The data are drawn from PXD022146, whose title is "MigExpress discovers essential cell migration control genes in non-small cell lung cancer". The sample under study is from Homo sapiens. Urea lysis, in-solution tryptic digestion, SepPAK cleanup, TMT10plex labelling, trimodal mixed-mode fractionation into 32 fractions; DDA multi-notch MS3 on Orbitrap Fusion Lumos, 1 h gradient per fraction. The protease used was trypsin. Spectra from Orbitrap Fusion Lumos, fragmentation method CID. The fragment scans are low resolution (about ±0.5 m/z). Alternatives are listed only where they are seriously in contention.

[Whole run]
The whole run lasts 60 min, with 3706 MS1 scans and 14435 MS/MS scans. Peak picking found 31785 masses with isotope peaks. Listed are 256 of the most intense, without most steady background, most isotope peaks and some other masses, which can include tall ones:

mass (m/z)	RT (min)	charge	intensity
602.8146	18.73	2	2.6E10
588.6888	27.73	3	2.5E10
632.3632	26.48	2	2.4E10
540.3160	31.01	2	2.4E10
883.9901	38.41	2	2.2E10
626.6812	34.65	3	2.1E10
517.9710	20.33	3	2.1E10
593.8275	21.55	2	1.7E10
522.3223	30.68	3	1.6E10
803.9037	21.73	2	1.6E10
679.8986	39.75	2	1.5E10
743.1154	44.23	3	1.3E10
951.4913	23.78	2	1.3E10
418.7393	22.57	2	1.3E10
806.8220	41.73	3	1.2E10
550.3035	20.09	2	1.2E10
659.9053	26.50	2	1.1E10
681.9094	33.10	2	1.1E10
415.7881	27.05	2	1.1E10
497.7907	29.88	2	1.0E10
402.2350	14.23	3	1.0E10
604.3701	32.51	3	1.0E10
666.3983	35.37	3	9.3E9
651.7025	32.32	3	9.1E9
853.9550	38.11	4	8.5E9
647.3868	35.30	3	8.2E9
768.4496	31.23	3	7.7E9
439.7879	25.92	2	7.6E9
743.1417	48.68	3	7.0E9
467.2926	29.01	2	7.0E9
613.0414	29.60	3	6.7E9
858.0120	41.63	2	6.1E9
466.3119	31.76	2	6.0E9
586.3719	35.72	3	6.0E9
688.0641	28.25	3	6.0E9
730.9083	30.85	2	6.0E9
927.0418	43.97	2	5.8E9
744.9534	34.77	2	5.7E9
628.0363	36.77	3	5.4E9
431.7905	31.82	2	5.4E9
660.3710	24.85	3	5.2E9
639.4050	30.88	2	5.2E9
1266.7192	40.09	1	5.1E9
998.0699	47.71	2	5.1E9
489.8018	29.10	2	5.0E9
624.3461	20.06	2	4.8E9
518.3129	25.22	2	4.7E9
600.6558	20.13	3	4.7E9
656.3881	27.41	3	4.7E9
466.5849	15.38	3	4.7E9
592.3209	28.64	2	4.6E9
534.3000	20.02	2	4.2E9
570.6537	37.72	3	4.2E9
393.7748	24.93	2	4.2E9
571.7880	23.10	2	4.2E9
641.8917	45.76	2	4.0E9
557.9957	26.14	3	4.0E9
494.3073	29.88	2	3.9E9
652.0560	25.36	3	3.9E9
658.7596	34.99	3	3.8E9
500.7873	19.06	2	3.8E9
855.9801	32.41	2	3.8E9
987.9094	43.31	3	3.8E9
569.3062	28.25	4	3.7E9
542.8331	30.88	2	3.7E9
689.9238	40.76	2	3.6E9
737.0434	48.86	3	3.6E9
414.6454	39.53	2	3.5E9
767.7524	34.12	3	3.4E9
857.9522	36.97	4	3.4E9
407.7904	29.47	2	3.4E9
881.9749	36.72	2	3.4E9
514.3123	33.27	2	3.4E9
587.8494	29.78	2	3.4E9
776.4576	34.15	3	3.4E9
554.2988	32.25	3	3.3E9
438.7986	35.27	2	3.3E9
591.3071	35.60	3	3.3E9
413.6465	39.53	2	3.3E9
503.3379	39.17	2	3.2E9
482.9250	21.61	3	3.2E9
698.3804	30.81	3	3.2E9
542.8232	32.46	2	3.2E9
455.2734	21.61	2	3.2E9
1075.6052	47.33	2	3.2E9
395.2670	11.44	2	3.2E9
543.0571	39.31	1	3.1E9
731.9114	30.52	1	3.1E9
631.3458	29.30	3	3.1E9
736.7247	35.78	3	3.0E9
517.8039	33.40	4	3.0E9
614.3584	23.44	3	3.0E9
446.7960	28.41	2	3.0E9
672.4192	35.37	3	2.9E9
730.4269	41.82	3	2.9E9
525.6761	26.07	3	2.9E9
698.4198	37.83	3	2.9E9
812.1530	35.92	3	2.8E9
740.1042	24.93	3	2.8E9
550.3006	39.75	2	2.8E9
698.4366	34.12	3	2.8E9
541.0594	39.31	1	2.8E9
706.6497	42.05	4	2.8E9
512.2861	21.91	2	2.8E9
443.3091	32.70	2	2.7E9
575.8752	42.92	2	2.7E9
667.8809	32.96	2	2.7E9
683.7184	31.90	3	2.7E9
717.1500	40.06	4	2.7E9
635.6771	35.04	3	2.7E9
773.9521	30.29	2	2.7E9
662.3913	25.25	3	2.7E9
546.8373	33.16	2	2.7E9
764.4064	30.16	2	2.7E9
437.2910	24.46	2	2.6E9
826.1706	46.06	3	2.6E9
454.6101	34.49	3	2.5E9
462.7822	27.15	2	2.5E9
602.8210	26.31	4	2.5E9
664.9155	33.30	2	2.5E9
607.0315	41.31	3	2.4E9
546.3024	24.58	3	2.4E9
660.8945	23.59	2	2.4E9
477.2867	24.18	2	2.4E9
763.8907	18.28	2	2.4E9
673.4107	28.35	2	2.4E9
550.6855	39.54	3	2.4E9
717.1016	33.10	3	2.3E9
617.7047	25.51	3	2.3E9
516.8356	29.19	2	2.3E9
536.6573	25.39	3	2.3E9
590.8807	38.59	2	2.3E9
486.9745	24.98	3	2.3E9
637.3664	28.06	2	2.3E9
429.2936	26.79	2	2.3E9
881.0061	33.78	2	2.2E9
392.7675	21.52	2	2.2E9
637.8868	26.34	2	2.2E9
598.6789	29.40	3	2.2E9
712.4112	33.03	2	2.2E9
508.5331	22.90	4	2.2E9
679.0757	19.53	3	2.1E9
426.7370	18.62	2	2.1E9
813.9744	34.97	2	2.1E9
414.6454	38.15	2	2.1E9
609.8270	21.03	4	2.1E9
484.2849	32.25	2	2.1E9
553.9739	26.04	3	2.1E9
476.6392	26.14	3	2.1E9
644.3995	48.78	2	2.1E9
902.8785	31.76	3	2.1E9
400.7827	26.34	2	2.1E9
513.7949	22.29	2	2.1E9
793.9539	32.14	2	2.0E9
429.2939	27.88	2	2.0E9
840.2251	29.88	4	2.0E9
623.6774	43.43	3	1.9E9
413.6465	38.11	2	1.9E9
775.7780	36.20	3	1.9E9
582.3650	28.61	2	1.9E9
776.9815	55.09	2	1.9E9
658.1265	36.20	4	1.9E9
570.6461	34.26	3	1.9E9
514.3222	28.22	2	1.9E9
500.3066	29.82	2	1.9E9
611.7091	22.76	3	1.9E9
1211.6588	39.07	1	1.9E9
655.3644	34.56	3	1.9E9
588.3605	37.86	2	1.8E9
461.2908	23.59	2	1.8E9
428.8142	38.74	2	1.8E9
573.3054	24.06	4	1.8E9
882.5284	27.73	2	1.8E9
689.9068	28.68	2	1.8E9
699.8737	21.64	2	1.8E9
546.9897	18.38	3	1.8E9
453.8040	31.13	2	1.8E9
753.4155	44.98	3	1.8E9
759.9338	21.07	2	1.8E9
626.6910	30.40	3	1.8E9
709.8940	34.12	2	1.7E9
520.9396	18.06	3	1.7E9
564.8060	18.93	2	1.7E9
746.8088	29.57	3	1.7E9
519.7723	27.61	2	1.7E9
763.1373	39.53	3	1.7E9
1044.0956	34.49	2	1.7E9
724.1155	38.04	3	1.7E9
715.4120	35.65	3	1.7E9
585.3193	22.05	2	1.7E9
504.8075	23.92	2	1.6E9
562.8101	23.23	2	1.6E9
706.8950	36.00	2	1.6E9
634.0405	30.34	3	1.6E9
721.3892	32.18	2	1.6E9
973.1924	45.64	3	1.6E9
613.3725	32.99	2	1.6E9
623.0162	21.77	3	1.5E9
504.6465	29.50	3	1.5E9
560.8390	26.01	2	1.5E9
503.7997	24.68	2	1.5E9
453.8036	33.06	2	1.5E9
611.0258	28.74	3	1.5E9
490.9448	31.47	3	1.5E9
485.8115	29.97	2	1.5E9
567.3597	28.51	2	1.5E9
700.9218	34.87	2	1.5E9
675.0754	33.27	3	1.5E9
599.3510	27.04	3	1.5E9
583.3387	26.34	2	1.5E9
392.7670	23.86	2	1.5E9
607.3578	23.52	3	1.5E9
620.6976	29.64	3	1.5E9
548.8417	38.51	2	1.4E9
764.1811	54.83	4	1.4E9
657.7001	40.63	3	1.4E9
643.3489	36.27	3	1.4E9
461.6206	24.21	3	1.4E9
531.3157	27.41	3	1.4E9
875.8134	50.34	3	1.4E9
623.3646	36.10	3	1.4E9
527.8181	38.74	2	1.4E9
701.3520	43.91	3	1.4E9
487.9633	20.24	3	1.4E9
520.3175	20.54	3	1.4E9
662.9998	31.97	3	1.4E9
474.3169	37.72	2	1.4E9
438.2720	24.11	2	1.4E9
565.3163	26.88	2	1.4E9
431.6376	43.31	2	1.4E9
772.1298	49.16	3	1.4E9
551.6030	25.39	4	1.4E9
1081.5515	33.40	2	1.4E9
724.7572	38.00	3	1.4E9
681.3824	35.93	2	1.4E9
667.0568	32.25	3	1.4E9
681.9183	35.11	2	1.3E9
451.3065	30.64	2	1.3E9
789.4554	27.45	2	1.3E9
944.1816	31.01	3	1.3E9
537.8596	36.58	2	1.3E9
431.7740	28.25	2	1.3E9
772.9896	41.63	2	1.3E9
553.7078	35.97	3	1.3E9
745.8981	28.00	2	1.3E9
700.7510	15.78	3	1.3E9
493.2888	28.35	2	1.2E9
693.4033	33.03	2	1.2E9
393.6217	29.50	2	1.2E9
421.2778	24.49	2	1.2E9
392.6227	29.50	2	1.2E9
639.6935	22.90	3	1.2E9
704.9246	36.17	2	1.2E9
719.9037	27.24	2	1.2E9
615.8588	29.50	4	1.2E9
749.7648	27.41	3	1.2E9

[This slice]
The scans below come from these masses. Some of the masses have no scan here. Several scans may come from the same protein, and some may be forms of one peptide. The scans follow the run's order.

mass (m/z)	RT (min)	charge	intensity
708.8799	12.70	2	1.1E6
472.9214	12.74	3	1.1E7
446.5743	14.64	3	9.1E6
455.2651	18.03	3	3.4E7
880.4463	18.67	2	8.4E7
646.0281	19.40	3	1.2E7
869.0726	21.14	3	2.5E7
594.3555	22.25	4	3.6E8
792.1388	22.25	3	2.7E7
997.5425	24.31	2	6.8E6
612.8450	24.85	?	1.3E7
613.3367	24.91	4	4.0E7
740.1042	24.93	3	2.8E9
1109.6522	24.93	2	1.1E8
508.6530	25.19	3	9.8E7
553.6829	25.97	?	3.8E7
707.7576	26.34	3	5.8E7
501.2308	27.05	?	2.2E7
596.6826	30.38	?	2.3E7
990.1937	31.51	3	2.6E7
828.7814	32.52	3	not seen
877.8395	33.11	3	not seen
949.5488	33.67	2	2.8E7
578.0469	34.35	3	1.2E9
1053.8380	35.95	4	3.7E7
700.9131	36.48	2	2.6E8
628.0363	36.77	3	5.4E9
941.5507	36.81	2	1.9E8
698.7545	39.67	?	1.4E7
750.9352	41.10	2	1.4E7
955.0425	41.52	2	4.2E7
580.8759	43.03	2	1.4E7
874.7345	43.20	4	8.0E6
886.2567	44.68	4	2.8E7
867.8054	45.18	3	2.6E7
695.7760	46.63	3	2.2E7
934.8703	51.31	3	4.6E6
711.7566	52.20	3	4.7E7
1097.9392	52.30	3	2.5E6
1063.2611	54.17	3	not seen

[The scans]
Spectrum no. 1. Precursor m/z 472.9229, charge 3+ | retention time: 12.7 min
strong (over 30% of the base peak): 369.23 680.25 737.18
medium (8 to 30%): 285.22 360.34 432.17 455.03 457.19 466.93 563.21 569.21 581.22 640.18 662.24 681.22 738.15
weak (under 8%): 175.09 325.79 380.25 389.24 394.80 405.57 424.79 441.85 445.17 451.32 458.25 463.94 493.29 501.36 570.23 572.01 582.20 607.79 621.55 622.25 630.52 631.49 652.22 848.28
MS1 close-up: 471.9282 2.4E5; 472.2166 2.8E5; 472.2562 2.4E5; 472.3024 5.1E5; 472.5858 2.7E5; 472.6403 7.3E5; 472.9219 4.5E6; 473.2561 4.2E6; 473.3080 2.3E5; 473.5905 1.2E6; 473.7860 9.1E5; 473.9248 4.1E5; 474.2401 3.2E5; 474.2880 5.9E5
Match: [TMT6plex]-TYSVPAHQER
Reliability: confident
Annotated peaks:
y1+	175.09
y3+	432.17
y4+	569.21
y4++	285.22
y5+	640.18
y6+	737.18
y6++	369.23
b3+	581.22
b4+	680.25
b5++	389.24
b6+	848.28
b6++	424.79
b7++	493.29
y6-H2O++	360.34
b3-H2O+	563.21
b4-H2O+	662.24
b5-H2O++	380.25
prec-H2O+++	466.93
y4+ M+1	570.23
b3+ M+1	582.20
b4+ M+1	681.22
y6+ M+1	738.15

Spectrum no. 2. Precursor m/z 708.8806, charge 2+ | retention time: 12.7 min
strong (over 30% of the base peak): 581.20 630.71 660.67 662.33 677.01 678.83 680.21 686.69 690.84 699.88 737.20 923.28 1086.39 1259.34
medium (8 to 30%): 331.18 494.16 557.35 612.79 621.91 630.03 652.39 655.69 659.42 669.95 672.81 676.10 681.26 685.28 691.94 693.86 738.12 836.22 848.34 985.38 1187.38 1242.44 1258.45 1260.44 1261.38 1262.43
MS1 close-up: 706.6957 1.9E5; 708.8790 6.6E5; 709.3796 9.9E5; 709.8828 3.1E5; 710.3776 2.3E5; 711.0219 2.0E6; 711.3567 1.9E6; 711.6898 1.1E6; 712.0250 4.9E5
Same neutral mass as scan 1, in a different charge state and at about the same time. Recurring here: that scan's b3+, b4+, b6+ and y6+.
Match: [TMT6plex]-TYSVPAHQER
Reliability: confident
Annotated peaks:
y6+	737.20
y7+	836.22
y8+	923.28
y9+	1086.39
b1+	331.18
b2+	494.16
b3+	581.20
b4+	680.21
b6+	848.34
b7+	985.38
b8++	557.35
b9+	1242.44
b9++	621.91
b4-H2O+	662.33
prec-H2O++	699.88
b4+ M+1	681.26
y6+ M+1	738.12

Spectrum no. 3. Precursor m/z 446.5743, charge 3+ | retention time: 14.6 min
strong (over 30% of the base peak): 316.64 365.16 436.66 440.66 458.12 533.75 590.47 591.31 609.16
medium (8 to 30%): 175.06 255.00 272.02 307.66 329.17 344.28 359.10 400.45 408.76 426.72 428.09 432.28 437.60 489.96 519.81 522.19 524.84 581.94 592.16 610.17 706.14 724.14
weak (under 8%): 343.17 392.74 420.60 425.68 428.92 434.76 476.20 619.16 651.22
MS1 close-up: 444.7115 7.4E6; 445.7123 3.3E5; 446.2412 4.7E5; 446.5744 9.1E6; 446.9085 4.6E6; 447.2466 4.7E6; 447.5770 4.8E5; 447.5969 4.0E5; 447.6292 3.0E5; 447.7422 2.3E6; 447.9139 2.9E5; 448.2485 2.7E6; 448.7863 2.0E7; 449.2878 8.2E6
Match: [TMT6plex]-IDRDSYSPR
Reliability: confident
Annotated peaks:
y1+	175.06
y2+	272.02
y3+	359.10
y4+	522.19
y5+	609.16
y6+	724.14
b1+	343.17
b2+	458.12
b3++	307.66
b4++	365.16
b5++	408.76
b7++	533.75
y2-NH3+	255.00
b7-H2O++	524.84
y5+ M+1	610.17

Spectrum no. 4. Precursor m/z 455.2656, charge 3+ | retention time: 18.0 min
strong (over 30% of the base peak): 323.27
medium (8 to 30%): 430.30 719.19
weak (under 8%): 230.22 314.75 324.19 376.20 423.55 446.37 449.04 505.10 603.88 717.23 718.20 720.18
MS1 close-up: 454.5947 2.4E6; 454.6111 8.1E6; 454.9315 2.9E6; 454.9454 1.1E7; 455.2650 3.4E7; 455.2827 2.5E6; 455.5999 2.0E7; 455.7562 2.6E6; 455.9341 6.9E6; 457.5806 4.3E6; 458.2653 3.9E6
Match: [TMT6plex]-TDSLFVLPSR
Reliability: possible
Annotated peaks:
y6+	718.20
a3+	505.10

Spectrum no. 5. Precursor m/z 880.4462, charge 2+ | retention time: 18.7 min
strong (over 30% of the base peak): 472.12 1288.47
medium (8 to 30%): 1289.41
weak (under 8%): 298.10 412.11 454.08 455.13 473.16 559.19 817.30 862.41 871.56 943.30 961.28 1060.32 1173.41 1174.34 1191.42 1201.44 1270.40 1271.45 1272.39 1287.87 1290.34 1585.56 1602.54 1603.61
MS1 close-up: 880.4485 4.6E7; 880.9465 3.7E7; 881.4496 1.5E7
Match: [TMT6plex]-SGGGAGSNGSVLDPAER
Reliability: confident
Annotated peaks:
y4+	472.12
b5+	559.19
b8+	817.30
b10+	961.28
b11+	1060.32
b12+	1173.41
b13+	1288.47
b16+	1585.56
y4-H2O+	454.08
y4-NH3+	455.13
b13-H2O+	1270.40
b13-NH3+	1271.45
prec-H2O++	871.56
y4+ M+1	473.16
b12+ M+1	1174.34
b13+ M+1	1289.41

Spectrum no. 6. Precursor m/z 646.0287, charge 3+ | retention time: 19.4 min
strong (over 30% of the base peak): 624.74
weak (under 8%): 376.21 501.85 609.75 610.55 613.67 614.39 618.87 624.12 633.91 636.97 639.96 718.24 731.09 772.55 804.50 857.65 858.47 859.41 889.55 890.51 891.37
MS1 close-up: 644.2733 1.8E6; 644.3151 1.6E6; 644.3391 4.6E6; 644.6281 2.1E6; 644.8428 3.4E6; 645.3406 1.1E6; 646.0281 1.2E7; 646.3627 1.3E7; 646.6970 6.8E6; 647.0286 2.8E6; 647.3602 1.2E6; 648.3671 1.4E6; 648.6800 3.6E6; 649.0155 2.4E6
Match: [TMT6plex]-VM[Oxidation]LESEREQNVK[TMT6plex]
Reliability: probable
Annotated peaks:
y6++	501.85
y8++	609.75

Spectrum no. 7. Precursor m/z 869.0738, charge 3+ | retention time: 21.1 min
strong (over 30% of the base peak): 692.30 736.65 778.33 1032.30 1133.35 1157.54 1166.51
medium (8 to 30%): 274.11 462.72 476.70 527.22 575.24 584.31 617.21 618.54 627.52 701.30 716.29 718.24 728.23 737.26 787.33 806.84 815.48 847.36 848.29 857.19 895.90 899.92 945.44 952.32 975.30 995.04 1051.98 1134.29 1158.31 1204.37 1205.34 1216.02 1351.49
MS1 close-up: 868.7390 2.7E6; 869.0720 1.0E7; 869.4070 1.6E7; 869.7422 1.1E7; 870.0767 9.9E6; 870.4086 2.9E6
Match: [TMT6plex]-AC[Carbamidomethyl]PC[Carbamidomethyl]PHTNSFATGC[Carbamidomethyl]VVNGGDVR
Reliability: confident
Annotated peaks:
y2+	274.11
y6+	617.21
y7+	716.29
y9+	975.30
y10+	1032.30
y11+	1133.35
y12+	1204.37
y13+	1351.49
b4+	718.24
b6+	952.32
b6++	476.70
b7++	527.22
b8++	584.31
b10++	701.30
b11++	736.65
b15++	945.44
b16++	995.04
b17++	1051.98
b20++	1166.51
b21++	1216.02
b12-H2O++	778.33
b13-H2O++	806.84
b20-H2O++	1157.54
b11-NH3++ or b11-H2O++	728.23
b12++ or a5+	787.33
y8+ or b5+	815.48
y17++ or b14++	895.90
y11+ M+1	1134.29
y12+ M+1	1205.34

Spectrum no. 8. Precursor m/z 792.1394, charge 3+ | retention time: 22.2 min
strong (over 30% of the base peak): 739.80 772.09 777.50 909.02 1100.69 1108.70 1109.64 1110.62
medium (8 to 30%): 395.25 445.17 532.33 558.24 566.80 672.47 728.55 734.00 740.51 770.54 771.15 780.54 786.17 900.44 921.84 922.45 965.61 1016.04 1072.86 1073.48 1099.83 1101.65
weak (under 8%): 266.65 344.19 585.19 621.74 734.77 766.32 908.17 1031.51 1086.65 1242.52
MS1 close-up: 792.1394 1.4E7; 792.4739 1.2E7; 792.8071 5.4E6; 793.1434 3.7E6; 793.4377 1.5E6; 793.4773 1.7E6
Match: [TMT6plex]-NTLPTK[TMT6plex]ETIEQEK[TMT6plex]R
Reliability: confident
Annotated peaks:
y2+	532.33
y2++	266.65
y4++	395.25
y6+	1031.51
y7++	566.80
y11++	909.02
y12++	965.61
y13++	1016.04
b1+	344.19
b2+	445.17
b3+	558.24
b7+	1242.52
b7++	621.74
b8++	672.47
b12++	921.84
b13++	1100.69
prec-H2O+++	786.17

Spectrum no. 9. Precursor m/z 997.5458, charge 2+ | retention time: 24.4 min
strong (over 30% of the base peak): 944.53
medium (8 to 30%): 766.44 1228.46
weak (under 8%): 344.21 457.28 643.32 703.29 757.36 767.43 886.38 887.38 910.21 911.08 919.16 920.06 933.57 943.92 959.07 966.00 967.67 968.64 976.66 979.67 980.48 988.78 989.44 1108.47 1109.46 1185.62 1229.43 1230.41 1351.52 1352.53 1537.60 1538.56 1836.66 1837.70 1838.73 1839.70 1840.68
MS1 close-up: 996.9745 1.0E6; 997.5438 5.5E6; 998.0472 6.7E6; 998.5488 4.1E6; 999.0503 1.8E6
Match: [TMT6plex]-NIGENEGGIDK[TMT6plex]FSR
Reliability: confident
Annotated peaks:
y4+	766.44
y8+	1108.47
b1+	344.21
b2+	457.28
b4+	643.32
b5+	757.36
b6+	886.38
b10+	1228.46
y6-H2O+	976.66
y4+ M+1	767.43
b6+ M+1	887.38
y8+ M+1	1109.46
b10+ M+1	1229.43

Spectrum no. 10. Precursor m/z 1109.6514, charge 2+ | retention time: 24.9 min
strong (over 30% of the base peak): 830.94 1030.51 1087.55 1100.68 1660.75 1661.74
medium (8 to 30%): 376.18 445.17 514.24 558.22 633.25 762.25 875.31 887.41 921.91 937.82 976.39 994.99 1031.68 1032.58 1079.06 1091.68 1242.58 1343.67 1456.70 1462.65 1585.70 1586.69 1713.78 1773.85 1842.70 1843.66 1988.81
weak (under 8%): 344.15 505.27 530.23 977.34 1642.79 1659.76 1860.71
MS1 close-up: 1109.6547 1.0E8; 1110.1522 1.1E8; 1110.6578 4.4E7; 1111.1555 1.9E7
Against scan 8, the neutral mass is about 156.11 Da lighter. Recurring here: scan 8's b1+, b2+, b3+, b7+ and b12++. Moved by the same mass, divided by the ion's charge: that scan's y2+ to 376.18 (y1+ here), y6+ to 875.31 (y5+ here), y11++ to 830.94 (y10++ here), y12++ to 887.41 (y11++ here), y13++ to 937.82 (y12++ here).
Match: [TMT6plex]-NTLPTK[TMT6plex]ETIEQEK[TMT6plex]
Reliability: confident
Annotated peaks:
y1+	376.18
y2+	505.27
y3+	633.25
y4+	762.25
y5+	875.31
y6+	976.39
y8+	1462.65
y10+	1660.75
y10++	830.94
y11+	1773.85
y11++	887.41
y12++	937.82
b1+	344.15
b2+	445.17
b3+	558.22
b7+	1242.58
b8+	1343.67
b9+	1456.70
b10+	1585.70
b11+	1713.78
b12++	921.91
y10-H2O+	1642.79
a3+	530.23
prec-H2O++	1100.68
y6+ M+1	977.34
b10+ M+1	1586.69
y10+ M+1	1661.74

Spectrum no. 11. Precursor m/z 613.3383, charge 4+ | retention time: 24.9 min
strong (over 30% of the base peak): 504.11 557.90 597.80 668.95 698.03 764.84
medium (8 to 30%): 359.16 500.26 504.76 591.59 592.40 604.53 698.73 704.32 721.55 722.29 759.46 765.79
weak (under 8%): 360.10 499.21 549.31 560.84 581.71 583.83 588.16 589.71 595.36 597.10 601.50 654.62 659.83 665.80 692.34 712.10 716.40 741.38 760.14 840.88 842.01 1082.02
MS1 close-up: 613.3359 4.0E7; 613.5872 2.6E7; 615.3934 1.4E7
Match: [TMT6plex]-SK[TMT6plex]FADLSEAANRNNDALR
Reliability: confident
Annotated peaks:
y3+	359.16
y5+	588.16
y10++	557.90
y12++	665.80
y13++	722.29
b5++	504.11
b6++	560.84
b7++	604.53
b8++	668.95
b9++	704.32
b15+++	698.03
b16++	1082.02
b17+++	759.46
y3+ M+1	360.10

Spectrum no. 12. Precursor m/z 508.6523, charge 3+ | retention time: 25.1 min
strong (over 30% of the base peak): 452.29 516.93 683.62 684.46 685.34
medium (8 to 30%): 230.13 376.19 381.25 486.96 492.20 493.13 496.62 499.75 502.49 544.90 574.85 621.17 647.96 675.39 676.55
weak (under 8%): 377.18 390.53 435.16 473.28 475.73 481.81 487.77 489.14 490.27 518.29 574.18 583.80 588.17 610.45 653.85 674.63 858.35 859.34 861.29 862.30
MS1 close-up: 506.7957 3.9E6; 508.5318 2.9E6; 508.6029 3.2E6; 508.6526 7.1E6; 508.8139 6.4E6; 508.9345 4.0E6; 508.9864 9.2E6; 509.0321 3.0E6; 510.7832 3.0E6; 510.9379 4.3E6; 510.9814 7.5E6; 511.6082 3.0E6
Match: [TMT6plex]-FDEGK[TMT6plex]LK[TMT6plex]
Reliability: confident
Annotated peaks:
y1+	376.19
y2+	489.14
y4++	452.29
y5++	516.93
y6++	574.18
b2+	492.20
b3+	621.17
b5++	518.29
b2+ M+1	493.13

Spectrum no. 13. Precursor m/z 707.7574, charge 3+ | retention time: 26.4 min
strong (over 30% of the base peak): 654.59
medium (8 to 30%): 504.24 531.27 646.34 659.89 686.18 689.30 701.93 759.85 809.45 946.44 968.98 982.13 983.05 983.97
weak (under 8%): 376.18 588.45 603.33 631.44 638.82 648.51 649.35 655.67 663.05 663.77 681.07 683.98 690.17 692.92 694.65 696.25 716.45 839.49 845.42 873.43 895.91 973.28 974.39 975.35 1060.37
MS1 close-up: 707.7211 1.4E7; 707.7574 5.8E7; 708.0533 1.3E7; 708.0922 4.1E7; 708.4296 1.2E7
Match: [TMT6plex]-TIMK[TMT6plex]ENTELVQK[TMT6plex]
Reliability: confident
Annotated peaks:
y1+	376.18
y2+	504.24
y3+	603.33
y4+	716.45
y5+	845.42
y6+	946.44
y10++	839.49
y11++	895.91
b6++	588.45
b7++	638.82
b9++	759.85
b10++	809.45
b11++	873.43
b5++ or y7++	531.27
prec-H2O+++	701.93

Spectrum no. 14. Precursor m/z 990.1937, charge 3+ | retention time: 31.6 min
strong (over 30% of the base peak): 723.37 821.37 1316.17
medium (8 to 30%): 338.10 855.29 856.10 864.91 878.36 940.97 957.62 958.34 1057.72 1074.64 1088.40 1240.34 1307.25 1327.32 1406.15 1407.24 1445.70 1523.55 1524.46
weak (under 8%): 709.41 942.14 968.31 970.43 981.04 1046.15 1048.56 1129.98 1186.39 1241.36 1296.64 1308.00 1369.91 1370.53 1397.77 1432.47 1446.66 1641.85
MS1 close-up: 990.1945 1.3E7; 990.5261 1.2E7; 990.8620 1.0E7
Match: [TMT6plex]-FTSQQGPIK[TMT6plex]PVSPNSSPFGTDYR
Reliability: confident
Annotated peaks:
y2+	338.10
y7+	855.29
y11+	1240.34
y12+	1327.32
y14+	1523.55
y15++	940.97
y17++	1046.15
y18++	1074.64
y22++	1296.64
b6+	878.36
b8+	1088.40
b9+	1445.70
b9++	723.37
b11+	1641.85
b14++	970.43
b16++	1057.72
b21++	1316.17
b22++	1397.77
b7-NH3+	958.34
b12-H2O++	856.10
b16-H2O++	1048.56
b21-H2O++	1307.25
b11++ or b5+	821.37
b12++ or y22+++	864.91
y11+ M+1	1241.36
b9+ M+1	1446.66
y14+ M+1	1524.46

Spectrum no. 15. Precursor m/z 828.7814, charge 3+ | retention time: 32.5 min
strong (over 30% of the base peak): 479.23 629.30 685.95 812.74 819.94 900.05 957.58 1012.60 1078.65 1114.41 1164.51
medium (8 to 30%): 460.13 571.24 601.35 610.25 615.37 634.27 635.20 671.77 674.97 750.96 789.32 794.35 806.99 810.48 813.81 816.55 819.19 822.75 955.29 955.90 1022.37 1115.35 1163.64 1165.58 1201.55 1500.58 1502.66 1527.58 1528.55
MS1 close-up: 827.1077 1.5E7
Match: [TMT6plex]-VIEDRDHYIPNTLNPVFGR
Reliability: probable
Annotated peaks:
y10+	1114.41
y13+	1527.58
y15++	900.05
y16++	957.58
y17++	1022.37
y18++	1078.65
b3+	571.24
b6++	479.23
b8++	629.30
b9++	685.95
b14++	955.29
y4-H2O+	460.13
prec-H2O+++	822.75
y10+ M+1	1115.35
y13+ M+1	1528.55

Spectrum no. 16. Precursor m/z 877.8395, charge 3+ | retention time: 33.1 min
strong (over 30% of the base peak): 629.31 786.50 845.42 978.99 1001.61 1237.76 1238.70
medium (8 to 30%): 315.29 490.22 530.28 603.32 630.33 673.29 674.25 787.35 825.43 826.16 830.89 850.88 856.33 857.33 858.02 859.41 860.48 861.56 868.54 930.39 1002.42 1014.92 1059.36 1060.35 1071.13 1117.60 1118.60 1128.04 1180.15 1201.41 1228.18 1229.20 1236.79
Match: [TMT6plex]-FILAPAK[TMT6plex]QEDEWDK[TMT6plex]PR with an M+1 precursor
Reliability: confident
Annotated peaks:
y3+	629.31
y3++	315.29
y6+	1059.36
y6++	530.28
y12++	978.99
y13++	1014.92
y14++	1071.13
y15++	1128.04
b2+	490.22
b3+	603.32
b10++	786.50
b11++	850.88
b13++	1001.61
b14++	1180.15
y15-H2O++	1118.60
y5+ or y11++	930.39
y3+ M+1	630.33
y6+ M+1	1060.35

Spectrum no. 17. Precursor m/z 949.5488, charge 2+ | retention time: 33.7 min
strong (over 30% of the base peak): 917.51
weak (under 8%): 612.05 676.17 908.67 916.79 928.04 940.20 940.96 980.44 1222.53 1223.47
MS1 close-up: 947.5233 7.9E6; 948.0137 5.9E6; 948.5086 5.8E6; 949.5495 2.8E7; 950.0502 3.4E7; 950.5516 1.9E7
Match: [TMT6plex]-M[Oxidation]ALDIEIATYRK[TMT6plex]
Reliability: possible
Annotated peaks:
y8+	1222.53
y8++	612.05
b4+	676.17
y8+ M+1	1223.47

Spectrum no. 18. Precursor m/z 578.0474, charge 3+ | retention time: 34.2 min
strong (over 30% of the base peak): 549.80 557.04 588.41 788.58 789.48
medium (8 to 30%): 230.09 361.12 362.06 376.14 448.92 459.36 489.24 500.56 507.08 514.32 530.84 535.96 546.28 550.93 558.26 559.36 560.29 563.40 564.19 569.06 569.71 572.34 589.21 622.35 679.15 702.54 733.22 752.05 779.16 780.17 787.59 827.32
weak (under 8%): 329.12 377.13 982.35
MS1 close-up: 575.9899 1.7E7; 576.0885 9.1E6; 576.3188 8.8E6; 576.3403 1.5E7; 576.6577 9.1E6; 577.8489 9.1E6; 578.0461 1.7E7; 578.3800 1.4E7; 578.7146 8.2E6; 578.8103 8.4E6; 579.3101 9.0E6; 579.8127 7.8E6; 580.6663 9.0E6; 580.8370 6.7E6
Match: [TMT6plex]-VIDLK[TMT6plex]SELK[TMT6plex]
Reliability: confident
Annotated peaks:
y1+	376.14
y2+	489.24
y6++	588.41
y8++	702.54
b1+	329.12
b5++	514.32
b7++	622.35
b8++	679.15
prec-H2O+++	572.34

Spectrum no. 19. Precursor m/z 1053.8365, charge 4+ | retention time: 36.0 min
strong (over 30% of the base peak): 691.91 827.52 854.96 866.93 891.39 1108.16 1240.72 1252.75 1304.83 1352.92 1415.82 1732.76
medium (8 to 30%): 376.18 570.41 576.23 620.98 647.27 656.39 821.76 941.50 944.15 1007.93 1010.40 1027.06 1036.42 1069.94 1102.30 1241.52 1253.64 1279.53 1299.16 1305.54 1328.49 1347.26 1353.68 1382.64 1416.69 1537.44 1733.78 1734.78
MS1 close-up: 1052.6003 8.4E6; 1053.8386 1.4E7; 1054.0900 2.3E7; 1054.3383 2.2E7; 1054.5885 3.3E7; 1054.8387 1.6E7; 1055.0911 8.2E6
Match: [TMT6plex]-APASK[TMT6plex]PETAAPNDANGTAK[TMT6plex]PPFLSGENPFATVK[TMT6plex]
Reliability: confident
Annotated peaks:
y1+	376.18
y3+	576.23
y4+	647.27
y6+	891.39
y14+	1732.76
y14++	866.93
y20++	1252.75
y23++	1415.82
y23+++	944.15
y26++	1537.44
y32+++	1304.83
b6+	1010.40
b7++	570.41
b8++	620.98
b9++	656.39
b10+	1382.64
b10++	691.91
b13++	854.96
b19++	1240.72
b19+++	827.52
b24+++	1007.93
b26+++	1069.94
b27+++	1108.16
y14+ M+1	1733.78

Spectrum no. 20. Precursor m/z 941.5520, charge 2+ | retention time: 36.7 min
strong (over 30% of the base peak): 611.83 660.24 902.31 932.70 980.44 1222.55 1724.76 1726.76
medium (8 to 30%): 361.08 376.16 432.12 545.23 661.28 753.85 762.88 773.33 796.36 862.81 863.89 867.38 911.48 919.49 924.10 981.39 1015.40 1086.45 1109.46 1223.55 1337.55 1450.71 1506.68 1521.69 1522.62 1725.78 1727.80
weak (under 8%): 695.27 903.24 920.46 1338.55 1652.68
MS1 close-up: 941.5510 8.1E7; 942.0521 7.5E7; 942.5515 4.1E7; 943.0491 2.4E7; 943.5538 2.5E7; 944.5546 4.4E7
Match: [TMT6plex]-MALDIEIATYRK[TMT6plex]
Reliability: confident
Annotated peaks:
y1+	376.16
y3+	695.27
y4+	796.36
y5+	867.38
y6+	980.44
y7+	1109.46
y8+	1222.55
y8++	611.83
y9+	1337.55
y10+	1450.71
y11+	1521.69
b1+	361.08
b2+	432.12
b3+	545.23
b4+	660.24
b5+	773.33
b6+	902.31
b7+	1015.40
b8+	1086.45
b11+	1506.68
b11++	753.85
prec-H2O++	932.70
b4+ M+1	661.28
b6+ M+1	903.24
y6+ M+1	981.39
y8+ M+1	1223.55
y9+ M+1	1338.55
y11+ M+1	1522.62

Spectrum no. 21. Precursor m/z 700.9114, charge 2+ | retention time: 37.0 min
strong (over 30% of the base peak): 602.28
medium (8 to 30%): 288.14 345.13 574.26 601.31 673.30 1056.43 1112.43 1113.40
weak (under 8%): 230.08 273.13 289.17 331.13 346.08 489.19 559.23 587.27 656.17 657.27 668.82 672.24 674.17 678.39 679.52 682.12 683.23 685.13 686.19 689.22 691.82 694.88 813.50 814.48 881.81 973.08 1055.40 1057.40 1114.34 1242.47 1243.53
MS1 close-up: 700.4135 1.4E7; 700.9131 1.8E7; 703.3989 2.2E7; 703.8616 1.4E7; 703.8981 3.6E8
Match: no reliable match

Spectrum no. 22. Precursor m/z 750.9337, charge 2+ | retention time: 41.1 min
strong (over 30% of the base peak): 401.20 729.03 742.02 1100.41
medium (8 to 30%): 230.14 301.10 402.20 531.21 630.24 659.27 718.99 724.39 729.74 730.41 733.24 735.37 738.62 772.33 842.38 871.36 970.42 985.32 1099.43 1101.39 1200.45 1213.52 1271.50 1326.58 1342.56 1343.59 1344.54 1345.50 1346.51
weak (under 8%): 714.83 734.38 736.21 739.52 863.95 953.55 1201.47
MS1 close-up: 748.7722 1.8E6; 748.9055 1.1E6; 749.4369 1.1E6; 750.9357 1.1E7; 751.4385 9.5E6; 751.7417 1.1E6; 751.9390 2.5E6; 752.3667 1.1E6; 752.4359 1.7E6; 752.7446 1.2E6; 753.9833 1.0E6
Match: [TMT6plex]-ATEQLVNDILR
Reliability: confident
Annotated peaks:
y3+	401.20
y5+	630.24
y7+	842.38
y8+	970.42
y9+	1099.43
y10+	1200.45
b1+	301.10
b3+	531.21
b4+	659.27
b5+	772.33
b6+	871.36
b7+	985.32
b8+	1100.41
b9+	1213.52
b10+	1326.58
y8-NH3+	953.55
prec-H2O++	742.02
b8+ M+1	1101.39
y10+ M+1	1201.47

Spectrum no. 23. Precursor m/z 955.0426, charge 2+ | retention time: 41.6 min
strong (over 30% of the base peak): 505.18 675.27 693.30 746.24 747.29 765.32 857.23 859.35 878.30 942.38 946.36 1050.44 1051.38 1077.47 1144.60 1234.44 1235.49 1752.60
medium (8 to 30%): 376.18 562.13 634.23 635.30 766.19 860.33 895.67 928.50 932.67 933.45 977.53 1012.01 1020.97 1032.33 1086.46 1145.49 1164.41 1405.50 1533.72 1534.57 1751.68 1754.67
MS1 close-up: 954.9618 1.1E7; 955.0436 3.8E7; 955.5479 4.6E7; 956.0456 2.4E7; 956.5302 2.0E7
Match: [TMT6plex]-GTSSIAITALMEEK[TMT6plex]
Reliability: confident
Annotated peaks:
y1+	376.18
y2+	505.18
y3+	634.23
y4+	765.32
y5+	878.30
y7+	1050.44
y9+	1234.44
b4+	562.13
b5+	675.27
b6+	746.24
b7+	859.35
b10+	1144.60
b13+	1533.72
b8-H2O+	942.38
prec-H2O++	946.36
b6+ M+1	747.29
b13+ M+1	1534.57

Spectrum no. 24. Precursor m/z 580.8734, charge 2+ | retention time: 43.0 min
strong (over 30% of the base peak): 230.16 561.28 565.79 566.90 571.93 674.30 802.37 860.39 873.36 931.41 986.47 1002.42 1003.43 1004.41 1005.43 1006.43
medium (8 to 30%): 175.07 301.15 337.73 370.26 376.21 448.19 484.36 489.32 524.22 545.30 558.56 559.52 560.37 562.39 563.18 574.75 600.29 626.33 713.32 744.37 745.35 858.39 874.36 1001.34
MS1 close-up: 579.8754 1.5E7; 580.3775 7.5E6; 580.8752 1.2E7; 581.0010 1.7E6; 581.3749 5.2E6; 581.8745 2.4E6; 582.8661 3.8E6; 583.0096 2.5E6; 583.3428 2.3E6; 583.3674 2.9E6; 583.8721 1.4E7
Match: [TMT6plex]-AFLLQALR
Reliability: confident
Annotated peaks:
y1+	175.07
y5+	600.29
y6+	713.32
y7+	860.39
b1+	301.15
b2+	448.19
b3+	561.28
b4+	674.30
b5+	802.37
b6+	873.36
b7+	986.47
prec-H2O++	571.93
b3+ M+1	562.39
b6+ M+1	874.36

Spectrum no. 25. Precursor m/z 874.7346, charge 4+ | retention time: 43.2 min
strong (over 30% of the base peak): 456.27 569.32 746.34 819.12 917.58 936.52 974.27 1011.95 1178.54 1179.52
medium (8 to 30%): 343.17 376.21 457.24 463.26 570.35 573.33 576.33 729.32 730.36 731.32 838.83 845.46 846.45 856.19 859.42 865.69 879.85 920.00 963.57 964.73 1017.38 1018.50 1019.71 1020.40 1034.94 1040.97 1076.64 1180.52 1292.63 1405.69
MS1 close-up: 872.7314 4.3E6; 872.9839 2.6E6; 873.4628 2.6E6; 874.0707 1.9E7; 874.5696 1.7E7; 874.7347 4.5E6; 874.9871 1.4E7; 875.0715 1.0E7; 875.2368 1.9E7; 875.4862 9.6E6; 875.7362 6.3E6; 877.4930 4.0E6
Match: [TMT6plex]-AMQADISQAAQILSSDPSRTHQALGILSK[TMT6plex]
Reliability: confident
Annotated peaks:
y1+	376.21
y2+	463.26
y3+	576.33
y13++	819.12
y15++	920.00
y16++	963.57
y17++	1020.40
y18++	1076.64
b5+	746.34
b6+	859.42
b9++	573.33
b22+++	856.19
b25+++	936.52
b26+++	974.27
b27+++	1011.95
b28+++	1040.97
b5-NH3+ or b12++	729.32
y23+++ or b23+++	879.85
y24+++ or b24+++	917.58

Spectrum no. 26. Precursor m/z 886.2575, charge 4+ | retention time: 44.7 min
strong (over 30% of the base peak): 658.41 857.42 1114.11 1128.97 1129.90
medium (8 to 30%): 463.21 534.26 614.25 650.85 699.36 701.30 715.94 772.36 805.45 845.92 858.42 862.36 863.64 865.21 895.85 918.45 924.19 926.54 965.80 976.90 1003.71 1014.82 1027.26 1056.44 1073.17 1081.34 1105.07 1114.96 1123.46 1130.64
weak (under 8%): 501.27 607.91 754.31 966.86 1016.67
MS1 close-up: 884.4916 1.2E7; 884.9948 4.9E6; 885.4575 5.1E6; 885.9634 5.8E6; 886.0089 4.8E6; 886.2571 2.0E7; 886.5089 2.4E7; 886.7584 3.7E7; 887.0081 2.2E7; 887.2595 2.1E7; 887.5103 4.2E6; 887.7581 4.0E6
Match: [TMT6plex]-ASLLSAPPC[Carbamidomethyl]RDIVIEMEDTK[TMT6plex]PLLASK[TMT6plex]
Reliability: confident
Annotated peaks:
y2+	463.21
y3+	534.26
y6+	857.42
y7++	607.91
y8++	658.41
y11++	845.92
y14++	1016.67
y15++	1073.17
y16++	1130.64
y20+++	924.19
y22+++	976.90
y25+++	1081.34
b3+	501.27
b4+	614.25
b5+	701.30
b6+	772.36
b11++	699.36
b13++	805.45
b14++	862.36
b15++	926.54
b18++	1114.11
b20+++	895.85
b23+++	1003.71
b24+++	1027.26
b18-H2O++	1105.07
y15+++ or y9++	715.94
b17++ or b25+++	1056.44
y6+ M+1	858.42

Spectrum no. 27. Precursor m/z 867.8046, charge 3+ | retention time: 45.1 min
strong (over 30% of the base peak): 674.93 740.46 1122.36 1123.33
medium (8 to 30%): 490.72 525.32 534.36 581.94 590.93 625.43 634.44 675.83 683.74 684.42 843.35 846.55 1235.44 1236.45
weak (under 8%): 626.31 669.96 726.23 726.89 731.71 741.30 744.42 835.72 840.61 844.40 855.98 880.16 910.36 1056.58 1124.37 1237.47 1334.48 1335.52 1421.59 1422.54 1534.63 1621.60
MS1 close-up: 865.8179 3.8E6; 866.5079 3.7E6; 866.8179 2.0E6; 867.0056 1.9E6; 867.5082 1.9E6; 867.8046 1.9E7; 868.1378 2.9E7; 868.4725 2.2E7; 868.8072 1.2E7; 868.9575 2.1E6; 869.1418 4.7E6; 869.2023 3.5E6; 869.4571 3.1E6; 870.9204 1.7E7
Match: [TMT6plex]-MLAQAVHSLSVIPDSGYISEVR
Reliability: probable
Annotated peaks:
y8+	910.36
y10+	1122.36
y11+	1235.44
y12+	1334.48
y13+	1421.59
y14+	1534.63
y15+	1621.60
y16++	880.16
b5+	744.42
b6+	843.35
b7++	490.72
b8++	534.36
b9++	590.93
b10++	634.44
b11++	683.74
b12++	740.46
b14++	846.55
b18++	1056.58
b5-H2O+	726.23
b8-H2O++	525.32
b9-H2O++	581.94
b10-H2O++	625.43
b11-H2O++	674.93
b6+ M+1	844.40
y10+ M+1	1123.33
y11+ M+1	1236.45
y12+ M+1	1335.52
y13+ M+1	1422.54

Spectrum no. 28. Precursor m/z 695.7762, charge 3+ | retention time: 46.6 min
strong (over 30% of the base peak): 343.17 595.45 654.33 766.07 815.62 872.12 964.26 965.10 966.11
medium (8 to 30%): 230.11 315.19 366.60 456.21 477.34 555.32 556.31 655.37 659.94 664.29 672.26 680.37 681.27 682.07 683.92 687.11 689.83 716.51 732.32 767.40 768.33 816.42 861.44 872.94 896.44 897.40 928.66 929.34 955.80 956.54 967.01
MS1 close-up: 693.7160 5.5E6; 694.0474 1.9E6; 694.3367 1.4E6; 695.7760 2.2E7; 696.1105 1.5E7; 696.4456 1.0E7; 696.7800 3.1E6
Match: [TMT6plex]-LIVVLEGASLETVK[TMT6plex]VG
Reliability: probable
Annotated peaks:
y5+	732.32
y5++	366.60
y6+	861.44
y10++	595.45
y11++	659.94
y12++	716.51
y13++	766.07
y14++	815.62
y15++	872.12
b1+	343.17
b2+	456.21
b3+	555.32
b4+	654.33
b5+	767.40
b6+	896.44
a1+	315.19
b14++ or y7-H2O+	956.54
prec-H2O+++	689.83
b4+ M+1	655.37
b5+ M+1	768.33
b6+ M+1	897.40

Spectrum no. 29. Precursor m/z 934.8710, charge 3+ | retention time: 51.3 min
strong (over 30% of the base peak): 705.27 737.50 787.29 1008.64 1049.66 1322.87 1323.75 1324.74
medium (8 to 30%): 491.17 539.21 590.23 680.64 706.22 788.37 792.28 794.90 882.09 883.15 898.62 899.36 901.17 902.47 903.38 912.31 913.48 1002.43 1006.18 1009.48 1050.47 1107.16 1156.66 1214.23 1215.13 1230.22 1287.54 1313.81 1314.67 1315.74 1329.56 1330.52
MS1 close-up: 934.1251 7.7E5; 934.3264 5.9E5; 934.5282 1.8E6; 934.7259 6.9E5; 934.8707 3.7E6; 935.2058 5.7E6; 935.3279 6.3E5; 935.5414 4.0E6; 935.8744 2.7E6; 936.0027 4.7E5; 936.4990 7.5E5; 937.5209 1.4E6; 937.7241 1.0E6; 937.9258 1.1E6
Match: [TMT6plex]-NFVDSPIIVDITK[TMT6plex]DTFYK[TMT6plex]
Reliability: confident
Annotated peaks:
y2+	539.21
y4+	787.29
y5+	902.47
y8++	737.50
y9++	794.90
y11++	901.17
y13++	1006.18
y14++	1049.66
y15++	1107.16
y16++	1156.66
y17++	1230.22
b2+	491.17
b3+	590.23
b4+	705.27
b5+	792.28
b7+	1002.43
b10+	1329.56
b14++	1008.64
b17++	1214.23
b4+ M+1	706.22
y4+ M+1	788.37
y5+ M+1	903.38
b10+ M+1	1330.52

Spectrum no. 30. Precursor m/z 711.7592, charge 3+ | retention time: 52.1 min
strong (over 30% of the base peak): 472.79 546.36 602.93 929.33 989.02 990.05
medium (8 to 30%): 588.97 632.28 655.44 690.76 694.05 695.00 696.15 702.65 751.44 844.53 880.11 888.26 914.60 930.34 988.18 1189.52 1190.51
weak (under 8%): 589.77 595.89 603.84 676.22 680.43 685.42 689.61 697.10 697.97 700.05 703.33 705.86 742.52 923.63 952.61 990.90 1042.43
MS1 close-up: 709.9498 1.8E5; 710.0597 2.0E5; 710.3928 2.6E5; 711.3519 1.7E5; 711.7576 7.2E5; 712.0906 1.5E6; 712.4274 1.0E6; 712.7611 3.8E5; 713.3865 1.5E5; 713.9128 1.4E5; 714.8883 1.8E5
Match: [TMT6plex]-ELK[TMT6plex]DFLPSLWASIR
Reliability: confident
Annotated peaks:
y5+	632.28
y8+	929.33
y9+	1042.43
y10+	1189.52
y13++	888.26
b4++	472.79
b5++	546.36
b6++	602.93
b9++	751.44
b10++	844.53
b11++	880.11
b12++	923.63
b9-H2O++	742.52
b12-H2O++	914.60
prec-H2O+++	705.86
y8+ M+1	930.34

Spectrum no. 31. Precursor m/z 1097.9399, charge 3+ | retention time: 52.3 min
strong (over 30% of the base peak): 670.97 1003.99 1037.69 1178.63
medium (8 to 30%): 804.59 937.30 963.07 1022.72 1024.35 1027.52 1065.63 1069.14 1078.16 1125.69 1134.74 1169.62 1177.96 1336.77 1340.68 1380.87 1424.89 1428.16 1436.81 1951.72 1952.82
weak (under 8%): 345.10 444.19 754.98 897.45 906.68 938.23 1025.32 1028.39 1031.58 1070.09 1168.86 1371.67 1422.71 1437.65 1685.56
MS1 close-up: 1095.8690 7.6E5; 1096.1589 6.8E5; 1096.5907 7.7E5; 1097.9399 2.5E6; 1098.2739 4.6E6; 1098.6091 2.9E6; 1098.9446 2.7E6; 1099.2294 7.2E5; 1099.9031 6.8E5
Match: [TMT6plex]-DVPLTIK[TMT6plex]DPAVGFLETISPGYSIHTY
Reliability: confident
Annotated peaks:
y8+	937.30
y9+	1024.35
y18+	1951.72
y24++	1424.89
b1+	345.10
b2+	444.19
b8+	1340.68
b8++	670.97
b10++	754.98
b11++	804.59
b13++	906.68
b14++	963.07
b15++	1027.52
b16++	1078.16
b17++	1134.74
b18++	1178.63
b21++	1336.77
b23++	1436.81
b24+++	1003.99
b25+++	1037.69
b13-H2O++	897.45
b16-H2O++	1069.14
b17-H2O++	1125.69
b18-NH3++ or b18-H2O++	1169.62
b23-NH3++ or b23-H2O++	1428.16
y8+ M+1	938.23
y9+ M+1	1025.32
y18+ M+1	1952.82

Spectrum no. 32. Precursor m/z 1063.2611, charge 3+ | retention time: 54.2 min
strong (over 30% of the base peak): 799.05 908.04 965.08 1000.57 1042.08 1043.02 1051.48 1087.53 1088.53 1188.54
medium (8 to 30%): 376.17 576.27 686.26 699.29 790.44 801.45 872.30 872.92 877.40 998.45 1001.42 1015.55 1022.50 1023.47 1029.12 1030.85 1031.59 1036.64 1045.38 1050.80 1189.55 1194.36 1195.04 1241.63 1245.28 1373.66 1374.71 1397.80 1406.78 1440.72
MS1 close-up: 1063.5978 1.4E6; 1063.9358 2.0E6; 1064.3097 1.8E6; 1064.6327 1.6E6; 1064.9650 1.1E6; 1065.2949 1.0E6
Match: [TMT6plex]-QILDWHFANLEFANATPLSTLSLK[TMT6plex]
Reliability: confident
Annotated peaks:
y1+	376.17
y3+	576.27
y5+	790.44
y6+	877.40
y8+	1087.53
y9+	1188.54
y11+	1373.66
y20++	1245.28
b4+	699.29
b6+	1022.50
b11++	799.05
b12++	872.92
b13++	908.04
b14++	965.08
b15++	1000.57
b16++	1051.48
b16-H2O++	1042.08
b23-H2O++	1397.80
b23++ or y23-H2O++	1406.78
y8+ M+1	1088.53
y9+ M+1	1189.55
y11+ M+1	1374.71

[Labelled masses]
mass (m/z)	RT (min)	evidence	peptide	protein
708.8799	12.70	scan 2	[TMT6plex]-TYSVPAHQER	HCCS
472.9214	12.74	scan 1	[TMT6plex]-TYSVPAHQER	HCCS
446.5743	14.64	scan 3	[TMT6plex]-IDRDSYSPR	SCAF11
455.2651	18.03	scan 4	[TMT6plex]-TDSLFVLPSR (uncertain)	RBBP6, if the peptide is right
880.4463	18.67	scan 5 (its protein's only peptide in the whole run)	[TMT6plex]-SGGGAGSNGSVLDPAER	PLEC (or a close relative) (rests on one peptide)
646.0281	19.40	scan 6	[TMT6plex]-VM[Oxidation]LESEREQNVK[TMT6plex]	MIA3
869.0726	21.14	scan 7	[TMT6plex]-AC[Carbamidomethyl]PC[Carbamidomethyl]PHTNSFATGC[Carbamidomethyl]VVNGGDVR	LAMA3
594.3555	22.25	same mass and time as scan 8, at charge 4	[TMT6plex]-NTLPTK[TMT6plex]ETIEQEK[TMT6plex]R	TMSB10
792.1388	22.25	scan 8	[TMT6plex]-NTLPTK[TMT6plex]ETIEQEK[TMT6plex]R	TMSB10
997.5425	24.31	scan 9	[TMT6plex]-NIGENEGGIDK[TMT6plex]FSR	GBE1
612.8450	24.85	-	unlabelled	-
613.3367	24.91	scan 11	[TMT6plex]-SK[TMT6plex]FADLSEAANRNNDALR	VIM
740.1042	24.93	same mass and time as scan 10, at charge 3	[TMT6plex]-NTLPTK[TMT6plex]ETIEQEK[TMT6plex]	TMSB10
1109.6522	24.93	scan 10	[TMT6plex]-NTLPTK[TMT6plex]ETIEQEK[TMT6plex]	TMSB10
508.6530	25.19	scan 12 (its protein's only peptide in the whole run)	[TMT6plex]-FDEGK[TMT6plex]LK[TMT6plex]	CNN3 (rests on one peptide)
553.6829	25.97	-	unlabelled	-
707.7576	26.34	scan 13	[TMT6plex]-TIMK[TMT6plex]ENTELVQK[TMT6plex]	MIA3
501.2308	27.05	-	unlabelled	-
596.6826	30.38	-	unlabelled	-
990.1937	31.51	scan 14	[TMT6plex]-FTSQQGPIK[TMT6plex]PVSPNSSPFGTDYR	CTTNBP2NL
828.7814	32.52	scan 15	[TMT6plex]-VIEDRDHYIPNTLNPVFGR	MYOF
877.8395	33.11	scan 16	[TMT6plex]-FILAPAK[TMT6plex]QEDEWDK[TMT6plex]PR with an M+1 precursor	P4HA1
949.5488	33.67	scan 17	[TMT6plex]-M[Oxidation]ALDIEIATYRK[TMT6plex] (uncertain)	VIM (or a close relative), if the peptide is right
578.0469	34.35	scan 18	[TMT6plex]-VIDLK[TMT6plex]SELK[TMT6plex]	SLTM
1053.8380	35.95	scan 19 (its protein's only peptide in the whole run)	[TMT6plex]-APASK[TMT6plex]PETAAPNDANGTAK[TMT6plex]PPFLSGENPFATVK[TMT6plex]	BAIAP2L1 (rests on one peptide)
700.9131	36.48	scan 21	unlabelled	-
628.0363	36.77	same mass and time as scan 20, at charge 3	[TMT6plex]-MALDIEIATYRK[TMT6plex]	VIM (or a close relative)
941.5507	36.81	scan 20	[TMT6plex]-MALDIEIATYRK[TMT6plex]	VIM (or a close relative)
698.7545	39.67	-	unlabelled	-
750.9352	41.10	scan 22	[TMT6plex]-ATEQLVNDILR	YEATS2
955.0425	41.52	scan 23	[TMT6plex]-GTSSIAITALMEEK[TMT6plex]	RBBP6
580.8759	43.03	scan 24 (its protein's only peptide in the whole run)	[TMT6plex]-AFLLQALR	ARMC9 (rests on one peptide)
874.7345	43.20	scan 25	[TMT6plex]-AMQADISQAAQILSSDPSRTHQALGILSK[TMT6plex]	TMPO
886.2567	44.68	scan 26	[TMT6plex]-ASLLSAPPC[Carbamidomethyl]RDIVIEMEDTK[TMT6plex]PLLASK[TMT6plex]	MYOF
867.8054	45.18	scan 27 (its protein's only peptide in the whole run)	[TMT6plex]-MLAQAVHSLSVIPDSGYISEVR	TRAF6 (rests on one peptide)
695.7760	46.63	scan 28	[TMT6plex]-LIVVLEGASLETVK[TMT6plex]VG	EMG1
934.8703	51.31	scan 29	[TMT6plex]-NFVDSPIIVDITK[TMT6plex]DTFYK[TMT6plex]	GBA1
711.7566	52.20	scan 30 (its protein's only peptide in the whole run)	[TMT6plex]-ELK[TMT6plex]DFLPSLWASIR	MMS19 (rests on one peptide)
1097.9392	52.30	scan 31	[TMT6plex]-DVPLTIK[TMT6plex]DPAVGFLETISPGYSIHTY	GBA1
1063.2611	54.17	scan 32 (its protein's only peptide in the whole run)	[TMT6plex]-QILDWHFANLEFANATPLSTLSLK[TMT6plex]	KDM1A (rests on one peptide)

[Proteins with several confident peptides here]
- Scans 6 and 13: 2 peptides of Transport and Golgi organization protein 1 homolog (MIA3, Q5JRA6). These scans cover residues 1222-1233 and 1288-1299 of its 1907 residues.
- Scans 8 and 10: 2 peptides of Thymosin beta-10 (TMSB10, P63313). These scans cover residues 27-40 of its 44 residues.
- Scans 11 and 20: 2 peptides of Vimentin (VIM, P08670). These scans cover residues 293-310 and 391-402 of its 466 residues. 1 of the peptides could also come from a close relative. Scan 17 may belong here too.
- Scans 15 and 26: 2 peptides of Myoferlin (MYOF, Q9NZM1). These scans cover residues 1417-1442 and 1586-1604 of its 2061 residues.
- Scans 29 and 31: 2 peptides of Lysosomal acid glucosylceramidase (GBA1, P04062). These scans cover residues 435-452 and 506-531 of its 536 residues.